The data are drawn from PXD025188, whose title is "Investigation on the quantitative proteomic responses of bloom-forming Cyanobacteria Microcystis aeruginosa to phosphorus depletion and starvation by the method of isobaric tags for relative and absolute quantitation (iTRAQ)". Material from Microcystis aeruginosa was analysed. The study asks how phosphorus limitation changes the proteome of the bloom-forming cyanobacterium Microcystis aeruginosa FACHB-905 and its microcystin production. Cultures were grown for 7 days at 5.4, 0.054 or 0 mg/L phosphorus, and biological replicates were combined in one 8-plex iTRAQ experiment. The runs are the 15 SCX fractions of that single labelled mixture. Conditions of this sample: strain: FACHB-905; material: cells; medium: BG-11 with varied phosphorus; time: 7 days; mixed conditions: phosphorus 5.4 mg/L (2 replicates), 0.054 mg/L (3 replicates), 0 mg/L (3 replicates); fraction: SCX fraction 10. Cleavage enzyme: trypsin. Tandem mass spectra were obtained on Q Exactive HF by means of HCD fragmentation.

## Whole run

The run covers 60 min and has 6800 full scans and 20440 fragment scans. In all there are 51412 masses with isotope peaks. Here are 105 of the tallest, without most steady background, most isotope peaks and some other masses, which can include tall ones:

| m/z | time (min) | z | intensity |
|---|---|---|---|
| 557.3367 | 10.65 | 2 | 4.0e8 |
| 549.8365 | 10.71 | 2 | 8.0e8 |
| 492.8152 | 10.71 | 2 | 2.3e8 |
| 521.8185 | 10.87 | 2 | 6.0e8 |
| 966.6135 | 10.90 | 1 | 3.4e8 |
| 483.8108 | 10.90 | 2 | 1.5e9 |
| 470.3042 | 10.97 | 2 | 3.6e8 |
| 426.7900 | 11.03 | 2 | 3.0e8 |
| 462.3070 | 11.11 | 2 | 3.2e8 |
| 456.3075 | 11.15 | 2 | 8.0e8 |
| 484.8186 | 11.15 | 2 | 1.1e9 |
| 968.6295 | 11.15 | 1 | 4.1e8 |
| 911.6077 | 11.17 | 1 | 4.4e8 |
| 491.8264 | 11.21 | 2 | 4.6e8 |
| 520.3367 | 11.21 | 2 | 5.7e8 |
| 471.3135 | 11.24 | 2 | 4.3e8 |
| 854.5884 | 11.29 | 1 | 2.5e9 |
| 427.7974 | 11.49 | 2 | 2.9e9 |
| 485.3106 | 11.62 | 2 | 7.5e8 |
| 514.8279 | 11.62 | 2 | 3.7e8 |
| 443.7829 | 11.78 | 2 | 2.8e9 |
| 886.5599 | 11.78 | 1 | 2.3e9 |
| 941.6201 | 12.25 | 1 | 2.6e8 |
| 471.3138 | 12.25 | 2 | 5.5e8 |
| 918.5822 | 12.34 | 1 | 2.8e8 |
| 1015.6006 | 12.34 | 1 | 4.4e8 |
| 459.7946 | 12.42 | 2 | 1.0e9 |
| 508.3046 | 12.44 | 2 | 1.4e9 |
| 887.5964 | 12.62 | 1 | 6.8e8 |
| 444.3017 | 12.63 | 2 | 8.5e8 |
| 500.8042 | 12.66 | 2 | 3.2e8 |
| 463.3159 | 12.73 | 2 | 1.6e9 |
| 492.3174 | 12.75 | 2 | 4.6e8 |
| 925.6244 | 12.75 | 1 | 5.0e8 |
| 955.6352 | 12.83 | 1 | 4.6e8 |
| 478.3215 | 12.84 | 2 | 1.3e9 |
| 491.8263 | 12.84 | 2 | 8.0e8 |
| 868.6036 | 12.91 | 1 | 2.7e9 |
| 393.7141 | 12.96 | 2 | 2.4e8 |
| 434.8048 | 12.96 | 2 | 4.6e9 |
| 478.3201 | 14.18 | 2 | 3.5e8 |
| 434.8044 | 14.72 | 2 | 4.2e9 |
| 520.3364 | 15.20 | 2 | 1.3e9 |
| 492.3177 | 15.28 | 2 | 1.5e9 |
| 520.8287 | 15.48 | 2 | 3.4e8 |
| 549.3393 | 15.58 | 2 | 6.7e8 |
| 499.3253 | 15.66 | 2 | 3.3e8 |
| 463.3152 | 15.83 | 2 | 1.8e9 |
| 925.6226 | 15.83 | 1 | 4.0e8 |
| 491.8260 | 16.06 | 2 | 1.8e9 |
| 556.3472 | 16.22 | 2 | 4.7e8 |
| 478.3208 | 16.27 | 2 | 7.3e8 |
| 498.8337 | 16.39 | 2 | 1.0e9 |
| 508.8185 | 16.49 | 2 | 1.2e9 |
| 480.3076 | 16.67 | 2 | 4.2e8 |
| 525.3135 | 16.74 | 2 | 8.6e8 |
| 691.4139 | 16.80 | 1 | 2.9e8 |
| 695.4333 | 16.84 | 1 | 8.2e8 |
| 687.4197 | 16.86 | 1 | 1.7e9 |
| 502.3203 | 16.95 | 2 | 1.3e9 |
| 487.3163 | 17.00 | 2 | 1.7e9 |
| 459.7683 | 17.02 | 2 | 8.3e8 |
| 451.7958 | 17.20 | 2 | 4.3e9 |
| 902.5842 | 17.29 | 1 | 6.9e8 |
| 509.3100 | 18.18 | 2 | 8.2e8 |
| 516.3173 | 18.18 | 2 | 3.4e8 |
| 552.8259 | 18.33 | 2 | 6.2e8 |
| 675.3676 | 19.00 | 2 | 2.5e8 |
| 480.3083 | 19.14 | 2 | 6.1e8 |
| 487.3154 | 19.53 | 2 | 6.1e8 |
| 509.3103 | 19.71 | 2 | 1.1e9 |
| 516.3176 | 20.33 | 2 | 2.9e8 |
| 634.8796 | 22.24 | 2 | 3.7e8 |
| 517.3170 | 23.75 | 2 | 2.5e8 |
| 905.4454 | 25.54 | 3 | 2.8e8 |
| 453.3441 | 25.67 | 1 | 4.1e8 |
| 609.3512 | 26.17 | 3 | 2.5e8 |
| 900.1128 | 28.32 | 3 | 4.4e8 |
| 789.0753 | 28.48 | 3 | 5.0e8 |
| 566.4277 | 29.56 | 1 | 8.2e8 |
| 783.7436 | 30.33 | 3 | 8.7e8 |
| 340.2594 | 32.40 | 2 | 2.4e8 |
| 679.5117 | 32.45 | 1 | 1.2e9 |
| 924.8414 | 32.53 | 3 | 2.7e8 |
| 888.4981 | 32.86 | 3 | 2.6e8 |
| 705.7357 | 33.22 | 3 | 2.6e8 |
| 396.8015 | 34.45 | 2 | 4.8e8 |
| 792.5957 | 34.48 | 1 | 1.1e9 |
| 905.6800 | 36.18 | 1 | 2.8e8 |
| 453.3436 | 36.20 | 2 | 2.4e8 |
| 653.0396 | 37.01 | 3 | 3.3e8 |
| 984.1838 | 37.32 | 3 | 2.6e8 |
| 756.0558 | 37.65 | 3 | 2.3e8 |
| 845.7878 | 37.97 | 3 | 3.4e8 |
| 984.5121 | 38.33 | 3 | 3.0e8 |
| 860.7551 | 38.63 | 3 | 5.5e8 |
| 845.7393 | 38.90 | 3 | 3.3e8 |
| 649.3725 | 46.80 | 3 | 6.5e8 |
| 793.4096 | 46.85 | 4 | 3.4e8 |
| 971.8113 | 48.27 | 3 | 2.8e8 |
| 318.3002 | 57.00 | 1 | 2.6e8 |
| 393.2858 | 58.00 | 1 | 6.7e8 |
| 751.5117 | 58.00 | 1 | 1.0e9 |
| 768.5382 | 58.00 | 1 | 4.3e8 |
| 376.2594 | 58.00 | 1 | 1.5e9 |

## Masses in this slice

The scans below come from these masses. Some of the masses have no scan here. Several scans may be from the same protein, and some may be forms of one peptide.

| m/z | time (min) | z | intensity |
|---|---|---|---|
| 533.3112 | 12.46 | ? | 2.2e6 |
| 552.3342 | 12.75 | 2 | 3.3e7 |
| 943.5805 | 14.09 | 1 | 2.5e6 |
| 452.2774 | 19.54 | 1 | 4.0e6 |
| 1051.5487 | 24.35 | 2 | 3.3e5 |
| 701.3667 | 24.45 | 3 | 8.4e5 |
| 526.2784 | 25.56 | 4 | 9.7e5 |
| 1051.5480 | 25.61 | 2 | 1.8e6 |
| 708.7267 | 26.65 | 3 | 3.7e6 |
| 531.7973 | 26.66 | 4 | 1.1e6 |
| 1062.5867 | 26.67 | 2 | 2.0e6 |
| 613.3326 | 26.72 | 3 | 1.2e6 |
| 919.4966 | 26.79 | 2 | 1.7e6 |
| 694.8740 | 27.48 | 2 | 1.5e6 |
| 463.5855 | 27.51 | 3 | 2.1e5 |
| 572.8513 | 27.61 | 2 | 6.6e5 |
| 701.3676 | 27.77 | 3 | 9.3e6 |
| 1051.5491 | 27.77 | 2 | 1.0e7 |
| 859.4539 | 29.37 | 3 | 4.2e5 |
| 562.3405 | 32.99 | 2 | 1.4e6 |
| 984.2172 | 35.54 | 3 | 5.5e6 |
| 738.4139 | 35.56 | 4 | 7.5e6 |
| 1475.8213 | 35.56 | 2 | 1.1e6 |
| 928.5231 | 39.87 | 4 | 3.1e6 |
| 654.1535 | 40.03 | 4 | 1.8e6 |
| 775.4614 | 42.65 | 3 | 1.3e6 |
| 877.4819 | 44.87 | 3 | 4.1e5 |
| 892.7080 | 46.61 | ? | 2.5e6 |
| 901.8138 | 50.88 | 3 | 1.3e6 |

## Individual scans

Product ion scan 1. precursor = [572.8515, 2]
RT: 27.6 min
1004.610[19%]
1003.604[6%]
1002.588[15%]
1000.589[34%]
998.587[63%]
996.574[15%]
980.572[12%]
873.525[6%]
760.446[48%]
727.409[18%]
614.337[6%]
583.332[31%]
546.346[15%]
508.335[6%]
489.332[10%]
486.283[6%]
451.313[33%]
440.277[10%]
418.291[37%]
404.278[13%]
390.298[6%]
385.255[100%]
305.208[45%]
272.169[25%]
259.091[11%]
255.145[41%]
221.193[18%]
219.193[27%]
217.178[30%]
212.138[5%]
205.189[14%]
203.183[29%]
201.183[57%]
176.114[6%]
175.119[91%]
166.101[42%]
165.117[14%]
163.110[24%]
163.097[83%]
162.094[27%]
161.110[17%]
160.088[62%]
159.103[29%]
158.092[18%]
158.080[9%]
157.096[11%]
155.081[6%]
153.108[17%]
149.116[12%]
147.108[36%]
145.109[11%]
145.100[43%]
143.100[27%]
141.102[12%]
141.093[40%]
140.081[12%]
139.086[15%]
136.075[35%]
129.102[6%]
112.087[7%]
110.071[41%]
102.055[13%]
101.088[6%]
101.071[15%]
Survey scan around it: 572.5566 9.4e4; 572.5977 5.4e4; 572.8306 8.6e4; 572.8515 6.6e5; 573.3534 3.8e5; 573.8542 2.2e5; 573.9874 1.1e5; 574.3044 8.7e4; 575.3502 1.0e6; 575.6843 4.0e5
Fragment ions: y1 +R = 175.119, y2 +P = 272.169, y3 +L = 385.255, y7 = 727.409, b1 +(+304.21)-I = 418.291, b2 +A = 489.332, b3 +G = 546.346, b5 +VD = 760.446, b6 +L = 873.525, y1-NH3 = 158.092, y2-NH3 = 255.145, a1 = 390.298, R-NH3 immonium = 112.087
Possible peptides:
  (+304.21)-IAGVDLPR (confidence 99%)

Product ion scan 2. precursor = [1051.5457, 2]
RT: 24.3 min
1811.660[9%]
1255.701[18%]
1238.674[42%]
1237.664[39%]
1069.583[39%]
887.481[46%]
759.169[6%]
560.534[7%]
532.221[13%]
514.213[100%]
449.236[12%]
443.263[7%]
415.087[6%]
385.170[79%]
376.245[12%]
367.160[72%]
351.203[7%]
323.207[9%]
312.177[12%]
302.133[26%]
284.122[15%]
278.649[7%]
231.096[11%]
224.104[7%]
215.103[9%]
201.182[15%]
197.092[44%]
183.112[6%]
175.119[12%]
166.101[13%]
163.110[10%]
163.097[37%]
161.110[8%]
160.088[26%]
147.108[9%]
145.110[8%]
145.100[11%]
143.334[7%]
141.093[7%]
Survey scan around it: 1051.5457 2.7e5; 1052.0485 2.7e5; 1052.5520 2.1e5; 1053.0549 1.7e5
Fragment ions: y1 +R = 175.119, y2 +H = 312.177, y3 +H = 449.236, y7 = 887.481, b2 +(+42.01)-TA = 215.103, b3 +S = 302.133, b5 +TE = 532.221, y9-H2O = 1069.583, y11-H2O = 1237.664, y11-NH3 = 1238.674, b2-H2O = 197.092, b3-H2O = 284.122, b4-H2O = 385.170, b5-H2O = 514.213, internal TE = 231.096
Possible peptides:
  (+42.01)-TASTEITTPATVPEVIHHR (confidence 90%)

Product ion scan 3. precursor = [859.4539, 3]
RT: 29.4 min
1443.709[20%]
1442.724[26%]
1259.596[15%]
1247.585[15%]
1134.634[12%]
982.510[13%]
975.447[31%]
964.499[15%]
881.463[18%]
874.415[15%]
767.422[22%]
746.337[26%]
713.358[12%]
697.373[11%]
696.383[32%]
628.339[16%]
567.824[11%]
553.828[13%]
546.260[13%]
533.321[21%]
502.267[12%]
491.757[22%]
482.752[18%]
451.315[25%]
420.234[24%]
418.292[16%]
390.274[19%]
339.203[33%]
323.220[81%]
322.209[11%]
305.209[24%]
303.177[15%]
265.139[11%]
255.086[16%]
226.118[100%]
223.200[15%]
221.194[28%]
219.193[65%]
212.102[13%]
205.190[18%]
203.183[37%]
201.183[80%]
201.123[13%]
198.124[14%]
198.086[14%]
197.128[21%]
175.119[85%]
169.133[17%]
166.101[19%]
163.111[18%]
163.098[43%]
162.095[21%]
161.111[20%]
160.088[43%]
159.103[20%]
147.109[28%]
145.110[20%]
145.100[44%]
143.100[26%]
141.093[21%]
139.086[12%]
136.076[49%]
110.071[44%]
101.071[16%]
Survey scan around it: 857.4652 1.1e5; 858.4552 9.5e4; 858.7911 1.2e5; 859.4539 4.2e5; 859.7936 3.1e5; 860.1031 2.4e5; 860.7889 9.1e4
Fragment ions: y1 +R = 175.119, y4 +QQD = 546.260, y6 +AE = 746.337, y7 +Q = 874.415, y8 +T = 975.447, y13 = 1442.724, b7 = 1134.634, y13-NH3(2+) = 713.358, Q immonium = 101.071, Y immonium = 136.076
Possible peptides:
  (+304.21)-PQLYQTVPVSAITQAEQQDR (confidence 75%)

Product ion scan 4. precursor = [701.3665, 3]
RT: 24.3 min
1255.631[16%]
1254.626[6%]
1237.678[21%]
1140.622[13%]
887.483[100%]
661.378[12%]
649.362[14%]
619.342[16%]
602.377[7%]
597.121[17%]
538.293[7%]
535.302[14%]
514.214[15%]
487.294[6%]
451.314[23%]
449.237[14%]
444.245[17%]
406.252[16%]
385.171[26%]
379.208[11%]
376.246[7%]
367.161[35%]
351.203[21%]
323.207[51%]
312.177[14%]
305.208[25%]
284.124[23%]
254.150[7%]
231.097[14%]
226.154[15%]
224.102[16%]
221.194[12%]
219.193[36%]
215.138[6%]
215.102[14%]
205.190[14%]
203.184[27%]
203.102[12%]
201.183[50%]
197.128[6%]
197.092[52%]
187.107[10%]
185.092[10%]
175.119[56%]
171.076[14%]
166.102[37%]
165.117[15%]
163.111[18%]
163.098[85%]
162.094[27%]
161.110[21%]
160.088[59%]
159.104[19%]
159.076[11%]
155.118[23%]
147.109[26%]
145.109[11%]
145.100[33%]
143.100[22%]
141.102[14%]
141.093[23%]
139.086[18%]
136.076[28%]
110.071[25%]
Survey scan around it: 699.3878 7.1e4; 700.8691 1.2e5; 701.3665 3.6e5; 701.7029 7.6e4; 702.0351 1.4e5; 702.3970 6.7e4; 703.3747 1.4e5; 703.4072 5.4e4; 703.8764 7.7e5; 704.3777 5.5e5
Same neutral mass as scan 2, in a different charge state and at about the same time. Shared peaks include scan 2's b2, y1, y2, y3 and y7.
Fragment ions: y1 +R = 175.119, y2 +H = 312.177, y3 +H = 449.237, y7 = 887.483, y7(2+) = 444.245, b2 +(+42.01)-TA = 215.102, y9-H2O(2+) = 535.302, y10-H2O = 1140.622, y11-H2O = 1237.678, y11-H2O(2+) = 619.342, b2-H2O = 197.092, b3-H2O = 284.124, b4-H2O = 385.171, b5-H2O = 514.214, a2 = 187.107, H immonium = 110.071
Possible peptides:
  (+42.01)-TASTEITTPATVPEVIHHR (confidence 90%)

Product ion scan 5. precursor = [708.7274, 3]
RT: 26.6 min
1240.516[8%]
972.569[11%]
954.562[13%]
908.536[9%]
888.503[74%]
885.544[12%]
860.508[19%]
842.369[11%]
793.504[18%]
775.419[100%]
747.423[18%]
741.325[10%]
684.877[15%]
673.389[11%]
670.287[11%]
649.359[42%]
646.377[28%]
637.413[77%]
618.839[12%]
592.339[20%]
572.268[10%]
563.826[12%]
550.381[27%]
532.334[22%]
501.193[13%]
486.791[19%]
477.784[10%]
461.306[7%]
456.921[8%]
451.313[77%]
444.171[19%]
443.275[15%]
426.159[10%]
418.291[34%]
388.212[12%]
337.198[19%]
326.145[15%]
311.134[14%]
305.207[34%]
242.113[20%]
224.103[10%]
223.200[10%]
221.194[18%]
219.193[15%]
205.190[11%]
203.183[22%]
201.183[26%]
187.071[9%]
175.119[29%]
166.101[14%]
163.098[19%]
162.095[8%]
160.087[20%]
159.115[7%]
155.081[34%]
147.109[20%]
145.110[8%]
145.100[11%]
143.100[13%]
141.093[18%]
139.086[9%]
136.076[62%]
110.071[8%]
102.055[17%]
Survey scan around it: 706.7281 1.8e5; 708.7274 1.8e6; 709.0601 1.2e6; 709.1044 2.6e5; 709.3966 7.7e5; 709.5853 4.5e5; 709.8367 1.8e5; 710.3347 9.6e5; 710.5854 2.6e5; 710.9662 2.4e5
Fragment ions: y1 +K(+304.21) = 451.313, y2 +V = 550.381, y3 +S = 637.413, y5 +GV = 793.504, y6 +N(+0.98) = 908.536, y10(2+) = 618.839, b1 +(+304.21)-L = 418.291, b2 +N = 532.334, b3 +N = 646.377, b4 +E = 775.419, b5 +L = 888.503, a4 = 747.423, a5 = 860.508, internal PGS-H2O = 224.103, internal PGS = 242.113, internal PGSSN(+0.98) = 444.171, internal PGSSN(+0.98)G = 501.193, E immonium = 102.055, intact tag = 305.207
Possible peptides:
  (+304.21)-LNNELPGSSN(+0.98)GVSVK(+304.21) (confidence 98%)

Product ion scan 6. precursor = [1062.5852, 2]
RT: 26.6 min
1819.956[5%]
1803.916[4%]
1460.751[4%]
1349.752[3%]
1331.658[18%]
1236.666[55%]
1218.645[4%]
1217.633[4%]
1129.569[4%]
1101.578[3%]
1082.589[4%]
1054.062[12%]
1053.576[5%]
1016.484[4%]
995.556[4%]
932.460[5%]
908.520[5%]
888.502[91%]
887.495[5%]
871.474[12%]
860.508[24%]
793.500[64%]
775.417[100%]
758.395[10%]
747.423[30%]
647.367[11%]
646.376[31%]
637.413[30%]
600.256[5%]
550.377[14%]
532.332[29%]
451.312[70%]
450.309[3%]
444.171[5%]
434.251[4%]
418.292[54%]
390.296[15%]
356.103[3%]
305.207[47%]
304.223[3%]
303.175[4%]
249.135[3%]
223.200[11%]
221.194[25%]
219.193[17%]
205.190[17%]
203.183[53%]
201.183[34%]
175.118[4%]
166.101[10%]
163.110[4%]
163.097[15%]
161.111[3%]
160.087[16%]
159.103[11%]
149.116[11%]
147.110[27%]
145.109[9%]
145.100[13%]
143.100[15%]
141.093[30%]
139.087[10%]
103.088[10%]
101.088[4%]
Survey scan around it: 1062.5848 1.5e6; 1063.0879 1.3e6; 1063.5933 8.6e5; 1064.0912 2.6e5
The same neutral mass as scan 5, in a different charge state and at about the same time. The peaks in common include that scan's b3, b4, b5, y1, y2, y3, y5 and y6.
Fragment ions: y1 +K(+304.21) = 451.312, y2 +V = 550.377, y3 +S = 637.413, y5 +GV = 793.500, y6 +N(+0.98) = 908.520, y7 +S = 995.556, y8 +S = 1082.589, y10 +PG = 1236.666, y11 +L = 1349.752, b1 +(+304.21)-L = 418.292, b2 +N = 532.332, b3 +N = 646.376, b4 +E = 775.417, b5 +L = 888.502, b10 = 1331.658, y10-H2O = 1218.645, y12-H2O = 1460.751, b4-NH3 = 758.395, b5-NH3 = 871.474, a1 = 390.296, a4 = 747.423, a5 = 860.508, prec-H2O(2+) = 1053.576, prec-NH3(2+) = 1054.062, internal PGSSN(+0.98) = 444.171, intact tag = 305.207
Possible peptides:
  (+304.21)-LNNELPGSSN(+0.98)GVSVK(+304.21) (confidence 99%)

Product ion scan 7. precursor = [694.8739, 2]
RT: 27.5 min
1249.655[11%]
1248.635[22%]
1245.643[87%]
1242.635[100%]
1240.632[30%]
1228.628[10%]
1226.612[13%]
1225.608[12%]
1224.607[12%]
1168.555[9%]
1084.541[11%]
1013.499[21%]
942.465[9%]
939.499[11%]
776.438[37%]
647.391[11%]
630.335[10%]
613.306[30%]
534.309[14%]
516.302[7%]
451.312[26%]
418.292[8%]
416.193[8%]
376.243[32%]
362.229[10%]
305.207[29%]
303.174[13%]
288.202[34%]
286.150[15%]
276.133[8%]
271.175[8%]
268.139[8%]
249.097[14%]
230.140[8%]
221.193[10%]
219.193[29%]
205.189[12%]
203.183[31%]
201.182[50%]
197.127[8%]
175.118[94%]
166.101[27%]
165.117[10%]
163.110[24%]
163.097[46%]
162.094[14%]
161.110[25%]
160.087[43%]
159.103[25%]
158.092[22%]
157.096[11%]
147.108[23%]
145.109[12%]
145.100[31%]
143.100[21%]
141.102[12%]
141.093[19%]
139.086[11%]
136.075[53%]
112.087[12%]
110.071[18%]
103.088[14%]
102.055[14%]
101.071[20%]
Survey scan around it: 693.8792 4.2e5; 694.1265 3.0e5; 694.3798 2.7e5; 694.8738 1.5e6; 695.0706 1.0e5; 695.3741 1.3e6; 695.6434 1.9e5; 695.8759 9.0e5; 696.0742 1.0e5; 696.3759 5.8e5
Fragment ions: y1 +R = 175.118, y2 +Q = 303.174, y4 +YF = 613.306, y7 +SIE = 942.465, y8 +A = 1013.499, b1 +(+304.21)-A = 376.243, b3 +AS = 534.309, b4 +I = 647.391, b5 +E = 776.438, b6 +Y = 939.499, y1-NH3 = 158.092, y2-NH3 = 286.150, b3-H2O = 516.302, Q immonium = 101.071, E immonium = 102.055, R-NH3 immonium = 112.087, Y immonium = 136.075, intact tag = 305.207
Possible peptides:
  (+304.21)-AASIEYFQR (confidence 99%)

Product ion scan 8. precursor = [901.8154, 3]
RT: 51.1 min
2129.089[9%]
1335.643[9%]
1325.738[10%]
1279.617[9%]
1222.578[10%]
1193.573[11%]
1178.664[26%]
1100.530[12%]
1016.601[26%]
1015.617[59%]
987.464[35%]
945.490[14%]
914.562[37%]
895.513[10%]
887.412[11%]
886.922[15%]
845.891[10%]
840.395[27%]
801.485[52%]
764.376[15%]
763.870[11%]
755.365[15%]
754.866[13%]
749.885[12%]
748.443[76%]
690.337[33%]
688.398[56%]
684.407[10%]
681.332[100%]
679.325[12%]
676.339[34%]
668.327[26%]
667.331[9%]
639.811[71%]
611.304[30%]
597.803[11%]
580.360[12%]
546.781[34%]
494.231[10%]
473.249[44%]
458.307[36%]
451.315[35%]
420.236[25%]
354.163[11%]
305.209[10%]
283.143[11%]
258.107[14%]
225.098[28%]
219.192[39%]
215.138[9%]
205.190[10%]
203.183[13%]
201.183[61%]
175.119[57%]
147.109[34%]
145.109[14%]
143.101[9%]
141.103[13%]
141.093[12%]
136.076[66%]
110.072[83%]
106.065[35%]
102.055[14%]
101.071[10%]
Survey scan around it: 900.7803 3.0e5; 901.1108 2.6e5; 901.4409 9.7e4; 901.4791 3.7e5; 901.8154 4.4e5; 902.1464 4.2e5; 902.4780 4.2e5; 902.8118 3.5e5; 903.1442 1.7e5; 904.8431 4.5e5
Fragment ions: y1 +K(+304.21) = 451.315, y2 +E = 580.360, y4 +PA = 748.443, y5 +F = 895.513, b1 +(+304.21)-D = 420.236, b4 +YEQ = 840.395, b5 +F = 987.464, Q immonium = 101.071, E immonium = 102.055, H immonium = 110.072, Y immonium = 136.076, intact tag = 305.209
Possible peptides:
  (+304.21)-DYEQFLQELISHFPAEK(+304.21) at M+1 (confidence 90%)

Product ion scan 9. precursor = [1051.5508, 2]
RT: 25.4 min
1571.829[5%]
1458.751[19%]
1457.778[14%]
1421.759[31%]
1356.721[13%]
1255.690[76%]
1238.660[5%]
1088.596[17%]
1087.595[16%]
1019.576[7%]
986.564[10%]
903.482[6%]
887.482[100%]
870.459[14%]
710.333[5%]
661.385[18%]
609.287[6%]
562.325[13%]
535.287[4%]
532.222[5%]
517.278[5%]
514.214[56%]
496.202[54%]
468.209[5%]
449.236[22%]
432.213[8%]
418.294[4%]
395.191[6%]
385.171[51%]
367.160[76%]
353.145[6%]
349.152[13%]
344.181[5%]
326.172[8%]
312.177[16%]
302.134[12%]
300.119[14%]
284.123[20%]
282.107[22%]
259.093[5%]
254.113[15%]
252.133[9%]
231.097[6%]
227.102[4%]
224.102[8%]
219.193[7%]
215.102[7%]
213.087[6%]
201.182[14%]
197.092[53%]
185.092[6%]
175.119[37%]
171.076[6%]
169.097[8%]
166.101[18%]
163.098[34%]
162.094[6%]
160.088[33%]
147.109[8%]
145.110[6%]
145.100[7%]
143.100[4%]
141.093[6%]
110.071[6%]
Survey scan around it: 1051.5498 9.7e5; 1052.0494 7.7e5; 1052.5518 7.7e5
Same neutral mass as scan 4, in a different charge state. The peaks in common include that scan's b2, y1, y2, y3 and y7.
Fragment ions: y1 +R = 175.119, y2 +H = 312.177, y3 +H = 449.236, y4 +I = 562.325, y5 +V = 661.385, y7 +PE = 887.482, y8 +V = 986.564, y9 +T = 1087.595, y11 +PA = 1255.690, y12 +T = 1356.721, y13 +T = 1457.778, b2 +(+42.01)-TA = 215.102, b3 +S = 302.134, b5 +TE = 532.222, y3-NH3 = 432.213, y7-NH3 = 870.459, y11-NH3 = 1238.660, b2-H2O = 197.092, b3-H2O = 284.123, b4-H2O = 385.171, b5-H2O = 514.214, internal PA = 169.097, internal TE-H2O = 213.087, internal PE = 227.102, internal TE = 231.097, internal VPE = 326.172, internal TEI = 344.181, H immonium = 110.071, y9 isotope = 1088.596
Possible peptides:
  (+42.01)-TASTEITTPATVPEVIHHR (confidence 99%)

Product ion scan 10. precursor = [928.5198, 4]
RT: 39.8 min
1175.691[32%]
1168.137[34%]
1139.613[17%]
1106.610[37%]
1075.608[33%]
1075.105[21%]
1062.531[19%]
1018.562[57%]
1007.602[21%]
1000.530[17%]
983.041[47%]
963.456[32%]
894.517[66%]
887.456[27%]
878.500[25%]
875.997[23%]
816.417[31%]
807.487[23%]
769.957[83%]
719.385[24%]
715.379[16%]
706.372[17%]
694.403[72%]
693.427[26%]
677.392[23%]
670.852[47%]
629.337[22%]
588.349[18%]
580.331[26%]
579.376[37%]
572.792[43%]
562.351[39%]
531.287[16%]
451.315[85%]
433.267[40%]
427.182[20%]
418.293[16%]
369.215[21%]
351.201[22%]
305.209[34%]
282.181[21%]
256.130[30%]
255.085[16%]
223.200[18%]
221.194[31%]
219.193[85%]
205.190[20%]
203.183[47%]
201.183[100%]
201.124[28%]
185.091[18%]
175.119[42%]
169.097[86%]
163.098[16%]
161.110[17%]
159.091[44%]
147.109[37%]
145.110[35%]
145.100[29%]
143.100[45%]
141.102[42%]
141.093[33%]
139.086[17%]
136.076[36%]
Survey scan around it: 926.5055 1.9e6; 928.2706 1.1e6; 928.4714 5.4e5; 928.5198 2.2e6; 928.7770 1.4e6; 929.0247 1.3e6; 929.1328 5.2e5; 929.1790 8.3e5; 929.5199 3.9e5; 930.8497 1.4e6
Fragment ions: y1 +K(+304.21) = 451.315, y2 +Q = 579.376, y3 +D = 694.403, y4 +I = 807.487, y5 +S = 894.517, y6 +I = 1007.602, y8 +PA = 1175.691, y8(2+) = 588.349, b1 +(+304.21)-Q = 433.267, b2 +F = 580.331, b3 +L = 693.427, b5 +GQ = 878.500, b7 +LD = 1106.610, b8(2+) +K(+304.21) = 769.957, b10(2+) +PD = 875.997, b12(2+) +VD = 983.041, b13(2+) +A = 1018.562, b14(2+) +I = 1075.105, b15(2+) +E = 1139.613, b16(2+) +G = 1168.137, y2-NH3 = 562.351, internal SPA = 256.130, internal PAI = 282.181, internal PDVD = 427.182, intact tag = 305.209, b14(2+) isotope = 1075.608
Possible peptides:
  (+304.21)-QFLGQLDK(+304.21)PDVDAIEGLSPAISIDQK(+304.21) at M+1 (confidence 99%)

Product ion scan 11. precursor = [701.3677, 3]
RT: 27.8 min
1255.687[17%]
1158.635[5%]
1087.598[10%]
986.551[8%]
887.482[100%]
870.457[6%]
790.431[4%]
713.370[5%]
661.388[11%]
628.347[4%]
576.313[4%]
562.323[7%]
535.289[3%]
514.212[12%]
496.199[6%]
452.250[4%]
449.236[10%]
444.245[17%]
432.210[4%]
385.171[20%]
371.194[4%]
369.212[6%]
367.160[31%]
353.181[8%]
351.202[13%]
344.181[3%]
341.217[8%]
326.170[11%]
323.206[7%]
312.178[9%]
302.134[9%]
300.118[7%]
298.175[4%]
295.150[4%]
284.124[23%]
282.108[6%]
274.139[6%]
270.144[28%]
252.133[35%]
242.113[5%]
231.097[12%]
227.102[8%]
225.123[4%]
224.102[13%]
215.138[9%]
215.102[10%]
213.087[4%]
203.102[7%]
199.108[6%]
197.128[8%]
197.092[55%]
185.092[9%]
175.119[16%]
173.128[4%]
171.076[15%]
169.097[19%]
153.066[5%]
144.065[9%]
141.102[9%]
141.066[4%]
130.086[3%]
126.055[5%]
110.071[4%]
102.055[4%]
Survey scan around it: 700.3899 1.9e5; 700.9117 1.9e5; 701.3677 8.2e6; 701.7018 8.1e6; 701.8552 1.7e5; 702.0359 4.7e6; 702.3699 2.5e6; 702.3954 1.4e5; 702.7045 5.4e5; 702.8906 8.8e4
The same precursor as scan 4, but 3 min later. Shared peaks include scan 4's b2, y1, y2, y3, y7 and y7(2+).
Fragment ions: y1 +R = 175.119, y2 +H = 312.178, y3 +H = 449.236, y3(2+) = 225.123, y4 +I = 562.323, y5 +V = 661.388, y6 +E = 790.431, y7 +P = 887.482, y7(2+) = 444.245, y8 +V = 986.551, y9 +T = 1087.598, y10 +A = 1158.635, y11 +P = 1255.687, y11(2+) = 628.347, b1 +(+42.01)-T = 144.065, b2 +A = 215.102, b3 +S = 302.134, y2-NH3 = 295.150, y3-NH3 = 432.210, y7-NH3 = 870.457, b2-H2O = 197.092, b3-H2O = 284.124, b4-H2O = 385.171, b5-H2O = 514.212, a3 = 274.139, internal PA-CO = 141.102, internal PA = 169.097, internal TT-H2O = 185.092, internal VP = 197.128, internal TP = 199.108, internal TT = 203.102, internal TE-H2O = 213.087, internal IT = 215.138, internal PE = 227.102, internal TE = 231.097, internal TPA-H2O = 252.133, internal TPA = 270.144, internal TVP = 298.175, internal VPE = 326.170, internal TEI = 344.181, internal PATV = 369.212, internal TTPA = 371.194, internal PEVIH = 576.313, internal PEVIHH = 713.370, E immonium = 102.055, H immonium = 110.071
Possible peptides:
  (+42.01)-TASTEITTPATVPEVIHHR (confidence 99%)

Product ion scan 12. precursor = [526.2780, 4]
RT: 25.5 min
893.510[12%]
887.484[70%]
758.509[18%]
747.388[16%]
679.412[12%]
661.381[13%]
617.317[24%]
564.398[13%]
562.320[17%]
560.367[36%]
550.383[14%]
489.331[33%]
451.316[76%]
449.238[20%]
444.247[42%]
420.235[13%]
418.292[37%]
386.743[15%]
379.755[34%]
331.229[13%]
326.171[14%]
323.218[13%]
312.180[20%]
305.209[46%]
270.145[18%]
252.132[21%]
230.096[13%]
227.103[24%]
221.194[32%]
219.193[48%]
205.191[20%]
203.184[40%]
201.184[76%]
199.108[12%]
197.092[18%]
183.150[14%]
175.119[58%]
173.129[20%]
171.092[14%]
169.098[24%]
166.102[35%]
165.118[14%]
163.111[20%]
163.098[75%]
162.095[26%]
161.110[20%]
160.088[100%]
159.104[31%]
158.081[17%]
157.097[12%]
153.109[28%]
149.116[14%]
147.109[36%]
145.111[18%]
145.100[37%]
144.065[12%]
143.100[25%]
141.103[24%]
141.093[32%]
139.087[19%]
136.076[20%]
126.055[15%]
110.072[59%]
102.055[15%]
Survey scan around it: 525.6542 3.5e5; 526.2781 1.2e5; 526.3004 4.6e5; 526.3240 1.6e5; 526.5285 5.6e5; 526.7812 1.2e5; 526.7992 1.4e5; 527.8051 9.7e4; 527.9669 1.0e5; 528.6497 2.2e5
Same neutral mass as scan 11, in a different charge state, but 2 min earlier. The peaks in common include scan 11's b1, y1, y2, y3, y4, y5, y7 and y7(2+).
Fragment ions: y1 +R = 175.119, y2 +H = 312.180, y3 +H = 449.238, y4 +I = 562.320, y5 +V = 661.381, y7 +PE = 887.484, y7(2+) = 444.247, b1 +(+42.01)-T = 144.065, b2-H2O = 197.092, E immonium = 102.055, H immonium = 110.072
Possible peptides:
  (+42.01)-TASTEITTPATVPEVIHHR (confidence 90%)

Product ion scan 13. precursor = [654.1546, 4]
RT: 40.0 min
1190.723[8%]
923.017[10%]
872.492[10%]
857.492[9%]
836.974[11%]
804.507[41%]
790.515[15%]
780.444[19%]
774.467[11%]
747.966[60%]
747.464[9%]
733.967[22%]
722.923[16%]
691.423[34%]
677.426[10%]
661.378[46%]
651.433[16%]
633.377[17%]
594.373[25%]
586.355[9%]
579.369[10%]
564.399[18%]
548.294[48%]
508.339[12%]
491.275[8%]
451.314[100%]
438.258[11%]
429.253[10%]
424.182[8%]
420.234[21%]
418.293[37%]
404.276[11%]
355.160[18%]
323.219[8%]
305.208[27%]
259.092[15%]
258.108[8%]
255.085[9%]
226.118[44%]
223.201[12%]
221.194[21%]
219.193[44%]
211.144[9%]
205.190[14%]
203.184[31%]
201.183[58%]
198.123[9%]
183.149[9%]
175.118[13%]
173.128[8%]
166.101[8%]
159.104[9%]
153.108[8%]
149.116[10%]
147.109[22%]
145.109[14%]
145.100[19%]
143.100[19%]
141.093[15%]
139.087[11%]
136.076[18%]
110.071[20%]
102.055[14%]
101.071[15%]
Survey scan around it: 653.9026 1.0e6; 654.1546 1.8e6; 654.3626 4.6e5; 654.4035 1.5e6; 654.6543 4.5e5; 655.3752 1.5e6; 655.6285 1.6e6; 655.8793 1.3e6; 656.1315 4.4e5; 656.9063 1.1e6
Fragment ions: y1 +K(+304.21) = 451.314, y2 +I = 564.399, y3 +S = 651.433, b1 +(+304.21)-L = 418.293, b7(2+) = 586.355, b9(2+) +PL = 691.423, b10(2+) +L = 747.966, b11(2+) +L = 804.507, internal PQE = 355.160, Q immonium = 101.071, E immonium = 102.055, intact tag = 305.208
Possible peptides:
  (+304.21)-LLQENLRPLLLPQESIK(+304.21) at M+1 (confidence 98%)

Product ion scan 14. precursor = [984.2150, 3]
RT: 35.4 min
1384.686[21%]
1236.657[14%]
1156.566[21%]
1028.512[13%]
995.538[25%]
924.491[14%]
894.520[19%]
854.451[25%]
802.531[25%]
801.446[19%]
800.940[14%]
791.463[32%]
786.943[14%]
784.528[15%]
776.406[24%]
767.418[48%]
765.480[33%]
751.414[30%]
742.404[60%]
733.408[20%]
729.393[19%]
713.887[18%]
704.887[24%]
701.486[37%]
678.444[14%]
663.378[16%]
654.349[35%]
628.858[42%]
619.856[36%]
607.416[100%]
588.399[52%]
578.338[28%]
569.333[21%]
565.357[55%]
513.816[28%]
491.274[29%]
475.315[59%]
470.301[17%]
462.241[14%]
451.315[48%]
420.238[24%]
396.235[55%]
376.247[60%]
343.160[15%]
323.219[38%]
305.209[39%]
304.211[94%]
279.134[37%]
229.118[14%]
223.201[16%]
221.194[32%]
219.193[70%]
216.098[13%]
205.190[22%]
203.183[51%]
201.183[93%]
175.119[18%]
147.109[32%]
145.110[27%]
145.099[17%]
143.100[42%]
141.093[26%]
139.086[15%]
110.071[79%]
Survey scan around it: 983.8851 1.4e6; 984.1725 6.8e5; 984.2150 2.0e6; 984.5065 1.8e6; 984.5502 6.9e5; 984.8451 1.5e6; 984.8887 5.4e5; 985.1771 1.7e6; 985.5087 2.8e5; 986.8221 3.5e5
Fragment ions: y1 +K(+304.21) = 451.315, y2 +N = 565.357, y3 +I = 678.444, y4 +S = 765.480, y5 +E = 894.520, y8 +NDL = 1236.657, b1 +(+304.21)-A = 376.247, b2 +V = 475.315, b3 +I = 588.399, b4 +I = 701.486, b5 +T = 802.531, b6(2+) +H = 470.301, b7(2+) +S = 513.816, b8(2+) +E = 578.338, b9(2+) +T = 628.858, b12(2+) +STG = 751.414, b13(2+) +V = 800.940, b5-H2O = 784.528, b8-H2O(2+) = 569.333, b9-H2O(2+) = 619.856, b10-H2O(2+) = 663.378, b11-H2O(2+) = 713.887, b12-H2O(2+) = 742.404, internal LND = 343.160, H immonium = 110.071, intact tag = 305.209, b13(2+) isotope = 801.446
Possible peptides:
  (+304.21)-AVIITHSETSTGVLNDLESINK(+304.21) at M+1 (confidence 98%)

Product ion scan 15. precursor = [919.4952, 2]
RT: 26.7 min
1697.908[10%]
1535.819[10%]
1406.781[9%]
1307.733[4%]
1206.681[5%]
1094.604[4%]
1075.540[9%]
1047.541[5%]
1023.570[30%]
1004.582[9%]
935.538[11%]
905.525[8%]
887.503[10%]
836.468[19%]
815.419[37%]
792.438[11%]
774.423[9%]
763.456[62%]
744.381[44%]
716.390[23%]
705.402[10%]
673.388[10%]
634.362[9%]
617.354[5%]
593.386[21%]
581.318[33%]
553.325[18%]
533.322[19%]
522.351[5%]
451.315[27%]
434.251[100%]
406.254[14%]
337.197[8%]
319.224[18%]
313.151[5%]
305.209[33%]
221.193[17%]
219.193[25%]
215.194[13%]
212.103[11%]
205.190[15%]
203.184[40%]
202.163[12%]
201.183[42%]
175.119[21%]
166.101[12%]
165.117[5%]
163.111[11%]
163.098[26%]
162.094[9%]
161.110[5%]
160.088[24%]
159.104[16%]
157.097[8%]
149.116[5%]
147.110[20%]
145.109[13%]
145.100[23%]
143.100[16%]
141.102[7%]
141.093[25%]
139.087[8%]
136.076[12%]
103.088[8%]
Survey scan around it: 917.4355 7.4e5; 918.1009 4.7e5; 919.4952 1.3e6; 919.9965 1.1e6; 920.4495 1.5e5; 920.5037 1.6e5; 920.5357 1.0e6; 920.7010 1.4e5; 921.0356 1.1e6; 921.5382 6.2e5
Fragment ions: y1 +K(+304.21) = 451.315, y4 +PNT = 763.456, y6 +PY = 1023.570, y7 +A = 1094.604, b1 +(+304.21)-E = 434.251, b2 +F = 581.318, b3 +Y = 744.381, b4 +A = 815.419, b6 +PY = 1075.540, a1 = 406.254, a2 = 553.325, a3 = 716.390, a6 = 1047.541, Y immonium = 136.076, intact tag = 305.209
Possible peptides:
  (+304.21)-EFYAPYPNTK(+304.21) (confidence 99%)

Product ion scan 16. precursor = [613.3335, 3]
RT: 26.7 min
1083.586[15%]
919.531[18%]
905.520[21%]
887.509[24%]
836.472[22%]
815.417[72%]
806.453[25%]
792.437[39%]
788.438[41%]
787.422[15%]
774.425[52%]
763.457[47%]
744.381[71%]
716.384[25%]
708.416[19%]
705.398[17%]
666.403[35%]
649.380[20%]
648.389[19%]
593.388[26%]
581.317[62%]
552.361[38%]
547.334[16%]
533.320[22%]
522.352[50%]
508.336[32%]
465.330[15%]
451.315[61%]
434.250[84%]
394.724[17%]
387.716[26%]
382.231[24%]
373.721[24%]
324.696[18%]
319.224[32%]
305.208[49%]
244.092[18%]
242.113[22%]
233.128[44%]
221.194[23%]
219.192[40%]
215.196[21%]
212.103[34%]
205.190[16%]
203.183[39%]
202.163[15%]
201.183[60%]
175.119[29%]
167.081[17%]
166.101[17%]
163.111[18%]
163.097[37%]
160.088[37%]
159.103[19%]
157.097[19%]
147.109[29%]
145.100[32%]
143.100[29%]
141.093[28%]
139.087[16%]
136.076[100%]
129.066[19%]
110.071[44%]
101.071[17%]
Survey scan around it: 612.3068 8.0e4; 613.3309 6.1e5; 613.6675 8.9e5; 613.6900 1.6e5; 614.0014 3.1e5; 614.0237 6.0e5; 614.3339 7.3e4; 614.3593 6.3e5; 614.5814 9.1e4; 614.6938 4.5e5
The same neutral mass as scan 15, in a different charge state and at about the same time. Recurring here: that scan's b1, b2, b3, b4, y1 and y4.
Fragment ions: y1 +K(+304.21) = 451.315, y2 +T = 552.361, y3 +N = 666.403, y4 +P = 763.457, y4(2+) = 382.231, b1 +(+304.21)-E = 434.250, b2 +F = 581.317, b3 +Y = 744.381, b4 +A = 815.417, y3-H2O = 648.389, y3-NH3 = 649.380, y3-H2O(2+) = 324.696, y4-NH3(2+) = 373.721, a3 = 716.384, a4 = 787.422, Y immonium = 136.076, intact tag = 305.208
Possible peptides:
  (+304.21)-EFYAPYPNTK(+304.21) (confidence 99%)

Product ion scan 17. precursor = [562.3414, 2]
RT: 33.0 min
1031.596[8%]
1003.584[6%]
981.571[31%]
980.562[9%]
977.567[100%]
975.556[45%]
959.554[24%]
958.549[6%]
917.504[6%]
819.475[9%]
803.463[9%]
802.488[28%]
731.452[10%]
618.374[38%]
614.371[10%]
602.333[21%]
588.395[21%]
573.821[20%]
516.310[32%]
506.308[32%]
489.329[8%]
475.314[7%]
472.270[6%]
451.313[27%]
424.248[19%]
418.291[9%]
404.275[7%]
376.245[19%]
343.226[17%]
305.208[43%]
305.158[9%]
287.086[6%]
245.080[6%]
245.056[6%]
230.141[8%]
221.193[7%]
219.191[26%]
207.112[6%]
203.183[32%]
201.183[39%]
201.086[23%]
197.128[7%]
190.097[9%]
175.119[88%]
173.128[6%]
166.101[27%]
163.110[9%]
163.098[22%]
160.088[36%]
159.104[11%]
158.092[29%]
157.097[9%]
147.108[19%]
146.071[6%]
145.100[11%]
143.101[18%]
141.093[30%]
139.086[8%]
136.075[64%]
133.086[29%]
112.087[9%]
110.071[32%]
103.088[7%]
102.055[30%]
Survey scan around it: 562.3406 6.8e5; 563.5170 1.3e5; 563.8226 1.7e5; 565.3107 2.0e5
Fragment ions: y1 +R = 175.119, y4 +LAF = 506.308, b1 +(+304.21)-A = 376.245, b2 +L = 489.329, b3 +E = 618.374, b4 +L = 731.452, b5 +A = 802.488, y1-NH3 = 158.092, y2-NH3 = 305.158, E immonium = 102.055, R-NH3 immonium = 112.087, intact tag = 305.208
Possible peptides:
  (+304.21)-ALELAFR (confidence 95%)

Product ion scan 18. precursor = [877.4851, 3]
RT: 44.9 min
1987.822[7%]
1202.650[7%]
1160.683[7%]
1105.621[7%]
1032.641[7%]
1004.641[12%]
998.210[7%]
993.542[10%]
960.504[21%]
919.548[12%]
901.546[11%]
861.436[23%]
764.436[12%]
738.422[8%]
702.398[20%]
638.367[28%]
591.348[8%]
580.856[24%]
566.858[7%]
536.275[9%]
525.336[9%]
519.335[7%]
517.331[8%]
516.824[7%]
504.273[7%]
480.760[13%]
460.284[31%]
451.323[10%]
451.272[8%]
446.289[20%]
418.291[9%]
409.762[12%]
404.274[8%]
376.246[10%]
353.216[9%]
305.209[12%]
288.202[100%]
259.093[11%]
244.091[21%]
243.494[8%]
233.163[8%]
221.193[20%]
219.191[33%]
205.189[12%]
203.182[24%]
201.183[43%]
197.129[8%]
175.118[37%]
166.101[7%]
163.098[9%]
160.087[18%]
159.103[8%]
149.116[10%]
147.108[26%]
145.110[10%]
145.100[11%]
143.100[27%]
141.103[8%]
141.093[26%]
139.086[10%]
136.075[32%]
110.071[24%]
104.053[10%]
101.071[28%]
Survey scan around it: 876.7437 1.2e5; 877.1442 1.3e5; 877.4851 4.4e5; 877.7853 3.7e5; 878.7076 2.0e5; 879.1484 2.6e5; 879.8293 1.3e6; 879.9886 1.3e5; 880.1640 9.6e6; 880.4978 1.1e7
Fragment ions: y1 +R = 175.118, y2 +L = 288.202, y4 +TD = 504.273, y6 +FI = 764.436, b3(2+) +(+304.21)-RFP = 353.216, b4(2+) +L = 409.762, b5 +T = 919.548, b5(2+) = 460.284, b6 +I = 1032.641, b6(2+) = 516.824, b7(2+) +Q = 580.856, b8(2+) +N(+0.98) = 638.367, b9(2+) +Q = 702.398, b2-NH3 = 591.348, b5-H2O = 901.546, b5-H2O(2+) = 451.272, Q immonium = 101.071, Y immonium = 136.075, intact tag = 305.209, b6(2+) isotope = 517.331
Possible peptides:
  (+304.21)-RFPLTIQN(+0.98)QAYDIFITDLR at M+1 (confidence 85%)

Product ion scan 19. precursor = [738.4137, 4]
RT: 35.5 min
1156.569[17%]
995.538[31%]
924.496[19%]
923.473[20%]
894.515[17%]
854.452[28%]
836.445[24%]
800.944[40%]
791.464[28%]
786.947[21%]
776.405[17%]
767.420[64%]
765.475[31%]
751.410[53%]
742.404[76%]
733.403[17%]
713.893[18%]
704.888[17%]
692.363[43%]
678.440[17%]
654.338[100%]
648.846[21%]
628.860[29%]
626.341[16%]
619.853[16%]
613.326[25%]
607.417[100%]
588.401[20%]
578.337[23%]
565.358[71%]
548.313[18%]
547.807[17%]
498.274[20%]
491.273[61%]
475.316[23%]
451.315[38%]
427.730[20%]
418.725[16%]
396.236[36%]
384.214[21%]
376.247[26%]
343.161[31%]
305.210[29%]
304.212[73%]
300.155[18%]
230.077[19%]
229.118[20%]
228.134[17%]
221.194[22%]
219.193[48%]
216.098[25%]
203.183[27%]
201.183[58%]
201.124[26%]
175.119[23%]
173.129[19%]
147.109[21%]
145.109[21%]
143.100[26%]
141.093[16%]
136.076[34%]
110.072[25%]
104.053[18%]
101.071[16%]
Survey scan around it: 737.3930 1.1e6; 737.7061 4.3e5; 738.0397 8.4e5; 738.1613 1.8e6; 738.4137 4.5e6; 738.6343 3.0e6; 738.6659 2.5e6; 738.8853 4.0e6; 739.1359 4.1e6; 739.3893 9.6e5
Fragment ions: y1 +K(+304.21) = 451.315, y2 +N = 565.358, y3 +I = 678.440, y4 +S = 765.475, y5 +E = 894.515, b1 +(+304.21)-A = 376.247, b2 +V = 475.316, b3 +I = 588.401, b8(2+) = 578.337, b9(2+) +T = 628.860, b12(2+) +STG = 751.410, b13(2+) +V = 800.944, b9-H2O(2+) = 619.853, b11-H2O(2+) = 713.893, b12-H2O(2+) = 742.404, internal LND = 343.161, H immonium = 110.072, intact tag = 305.210
Possible peptides:
  (+304.21)-AVIITHSETSTGVLNDLESINK(+304.21) at M+1 (confidence 95%)

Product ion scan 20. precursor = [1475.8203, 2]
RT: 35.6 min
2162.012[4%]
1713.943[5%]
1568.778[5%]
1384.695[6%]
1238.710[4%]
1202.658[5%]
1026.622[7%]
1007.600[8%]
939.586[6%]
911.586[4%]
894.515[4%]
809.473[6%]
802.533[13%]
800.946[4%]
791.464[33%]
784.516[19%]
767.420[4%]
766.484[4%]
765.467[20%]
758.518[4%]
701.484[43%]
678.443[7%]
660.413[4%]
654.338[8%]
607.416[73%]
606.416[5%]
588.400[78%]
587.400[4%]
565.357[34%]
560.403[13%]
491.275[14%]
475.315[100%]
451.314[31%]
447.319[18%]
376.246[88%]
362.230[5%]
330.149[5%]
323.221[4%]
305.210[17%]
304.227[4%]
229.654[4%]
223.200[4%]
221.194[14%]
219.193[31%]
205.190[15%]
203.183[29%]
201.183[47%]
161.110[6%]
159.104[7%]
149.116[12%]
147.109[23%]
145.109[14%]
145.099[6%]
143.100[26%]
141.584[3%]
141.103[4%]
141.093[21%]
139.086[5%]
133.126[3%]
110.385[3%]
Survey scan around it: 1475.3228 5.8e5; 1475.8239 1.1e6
Fragment ions: y1 +K(+304.21) = 451.314, y2 +N = 565.357, y3 +I = 678.443, y4 +S = 765.467, y5 +E = 894.515, y6 +L = 1007.600, b1 +(+304.21)-A = 376.246, b2 +V = 475.315, b3 +I = 588.400, b4 +I = 701.484, b5 +T = 802.533, b6 +H = 939.586, b7 +S = 1026.622, b13(2+) = 800.946, b14 +L = 1713.943, b5-H2O = 784.516, b9-H2O = 1238.710, a2 = 447.319, a3 = 560.403, a6 = 911.586, intact tag = 305.210
Possible peptides:
  (+304.21)-AVIITHSETSTGVLNDLESINK(+304.21) at M+1 (confidence 98%)

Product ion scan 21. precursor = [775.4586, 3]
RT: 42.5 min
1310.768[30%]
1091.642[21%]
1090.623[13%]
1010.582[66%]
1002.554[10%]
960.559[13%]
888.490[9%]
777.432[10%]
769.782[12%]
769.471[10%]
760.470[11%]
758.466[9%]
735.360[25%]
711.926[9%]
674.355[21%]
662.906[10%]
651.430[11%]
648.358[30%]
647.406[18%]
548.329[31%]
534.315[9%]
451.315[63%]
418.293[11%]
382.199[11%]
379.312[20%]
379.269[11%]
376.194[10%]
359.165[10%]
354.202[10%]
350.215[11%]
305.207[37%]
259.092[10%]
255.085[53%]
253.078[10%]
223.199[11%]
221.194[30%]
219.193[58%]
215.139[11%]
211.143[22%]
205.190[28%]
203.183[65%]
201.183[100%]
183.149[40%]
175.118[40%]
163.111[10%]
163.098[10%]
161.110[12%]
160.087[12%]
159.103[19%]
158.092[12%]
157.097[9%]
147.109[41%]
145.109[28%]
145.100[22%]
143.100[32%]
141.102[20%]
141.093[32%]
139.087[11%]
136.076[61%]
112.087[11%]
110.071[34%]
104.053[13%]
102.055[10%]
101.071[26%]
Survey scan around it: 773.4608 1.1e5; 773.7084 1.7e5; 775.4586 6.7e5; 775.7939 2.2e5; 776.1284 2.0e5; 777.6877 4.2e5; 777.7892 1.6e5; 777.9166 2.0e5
Fragment ions: y1 +R = 175.118, y4 +SGG = 376.194, y7 +GQI = 674.355, y9 +TI = 888.490, y13 = 1310.768, b2 +(+304.21)-TQ = 534.315, b3 +N = 648.358, b11(2+) = 769.471, y1-NH3 = 158.092, y4-NH3 = 359.165, b11-H2O(2+) = 760.470, prec-NH3(3+) = 769.782, Q immonium = 101.071, R-NH3 immonium = 112.087
Possible peptides:
  (+304.21)-TQNPLRPIVLTIGQISGGR (confidence 90%)

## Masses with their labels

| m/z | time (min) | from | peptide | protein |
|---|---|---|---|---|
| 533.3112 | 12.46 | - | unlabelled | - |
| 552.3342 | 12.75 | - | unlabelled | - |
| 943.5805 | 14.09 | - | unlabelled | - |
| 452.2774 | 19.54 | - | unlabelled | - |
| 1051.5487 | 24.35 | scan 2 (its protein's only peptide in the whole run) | (+42.01)-TASTEITTPATVPEVIHHR | ctaDI (rests on one peptide) |
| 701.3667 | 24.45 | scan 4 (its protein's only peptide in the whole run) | (+42.01)-TASTEITTPATVPEVIHHR | ctaDI (rests on one peptide) |
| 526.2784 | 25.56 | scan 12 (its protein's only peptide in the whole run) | (+42.01)-TASTEITTPATVPEVIHHR | ctaDI (rests on one peptide) |
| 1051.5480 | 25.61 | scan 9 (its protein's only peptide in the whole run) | (+42.01)-TASTEITTPATVPEVIHHR | ctaDI (rests on one peptide) |
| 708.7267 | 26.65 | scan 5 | (+304.21)-LNNELPGSSN(+0.98)GVSVK(+304.21) | apcE |
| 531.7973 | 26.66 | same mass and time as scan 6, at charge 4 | (+304.21)-LNNELPGSSN(+0.98)GVSVK(+304.21) | apcE |
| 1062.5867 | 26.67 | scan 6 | (+304.21)-LNNELPGSSN(+0.98)GVSVK(+304.21) | apcE |
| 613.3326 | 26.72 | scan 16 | (+304.21)-EFYAPYPNTK(+304.21) | apcE |
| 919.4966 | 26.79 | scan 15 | (+304.21)-EFYAPYPNTK(+304.21) | apcE |
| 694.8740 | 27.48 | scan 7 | (+304.21)-AASIEYFQR | apcE |
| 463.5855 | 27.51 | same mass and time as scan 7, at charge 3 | (+304.21)-AASIEYFQR | apcE |
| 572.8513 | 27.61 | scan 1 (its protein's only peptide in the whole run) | (+304.21)-IAGVDLPR | rpsM (rests on one peptide) |
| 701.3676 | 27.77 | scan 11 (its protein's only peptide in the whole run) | (+42.01)-TASTEITTPATVPEVIHHR | ctaDI (rests on one peptide) |
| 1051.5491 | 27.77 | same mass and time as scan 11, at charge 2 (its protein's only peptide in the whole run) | (+42.01)-TASTEITTPATVPEVIHHR | ctaDI (rests on one peptide) |
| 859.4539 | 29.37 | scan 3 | (+304.21)-PQLYQTVPVSAITQAEQQDR (uncertain) | apcE, if the peptide is right |
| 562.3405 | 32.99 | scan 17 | (+304.21)-ALELAFR | apcE |
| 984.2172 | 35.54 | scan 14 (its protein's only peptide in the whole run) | (+304.21)-AVIITHSETSTGVLNDLESINK(+304.21) at M+1 | Tritium exchange subunit (B0JTM3) (rests on one peptide) |
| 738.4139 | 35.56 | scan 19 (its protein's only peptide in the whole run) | (+304.21)-AVIITHSETSTGVLNDLESINK(+304.21) at M+1 | Tritium exchange subunit (B0JTM3) (rests on one peptide) |
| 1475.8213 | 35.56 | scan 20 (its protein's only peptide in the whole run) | (+304.21)-AVIITHSETSTGVLNDLESINK(+304.21) at M+1 | Tritium exchange subunit (B0JTM3) (rests on one peptide) |
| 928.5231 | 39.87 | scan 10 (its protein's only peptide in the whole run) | (+304.21)-QFLGQLDK(+304.21)PDVDAIEGLSPAISIDQK(+304.21) at M+1 | uvrA (rests on one peptide) |
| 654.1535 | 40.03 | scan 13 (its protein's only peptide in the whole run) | (+304.21)-LLQENLRPLLLPQESIK(+304.21) at M+1 | cbiD (rests on one peptide) |
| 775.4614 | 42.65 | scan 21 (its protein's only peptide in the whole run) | (+304.21)-TQNPLRPIVLTIGQISGGR | N-acyl-L-amino acid amidohydrolase (B0JPT0) (rests on one peptide) |
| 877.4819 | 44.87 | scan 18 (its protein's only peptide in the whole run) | (+304.21)-RFPLTIQN(+0.98)QAYDIFITDLR at M+1 | Putative restriction endonuclease domain-containing protein (B0JT85) (rests on one peptide) |
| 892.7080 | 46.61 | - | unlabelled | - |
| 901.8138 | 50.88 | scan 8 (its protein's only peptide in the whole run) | (+304.21)-DYEQFLQELISHFPAEK(+304.21) at M+1 | crtH (rests on one peptide) |

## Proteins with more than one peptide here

- Scans 5, 6, 7, 15, 16 and 17: 4 peptides of Phycobiliprotein ApcE (apcE, B0JW16). These scans cover residues 212-220, 350-356, 523-537 and 795-804 of its 901 residues. Scan 3 may belong here too.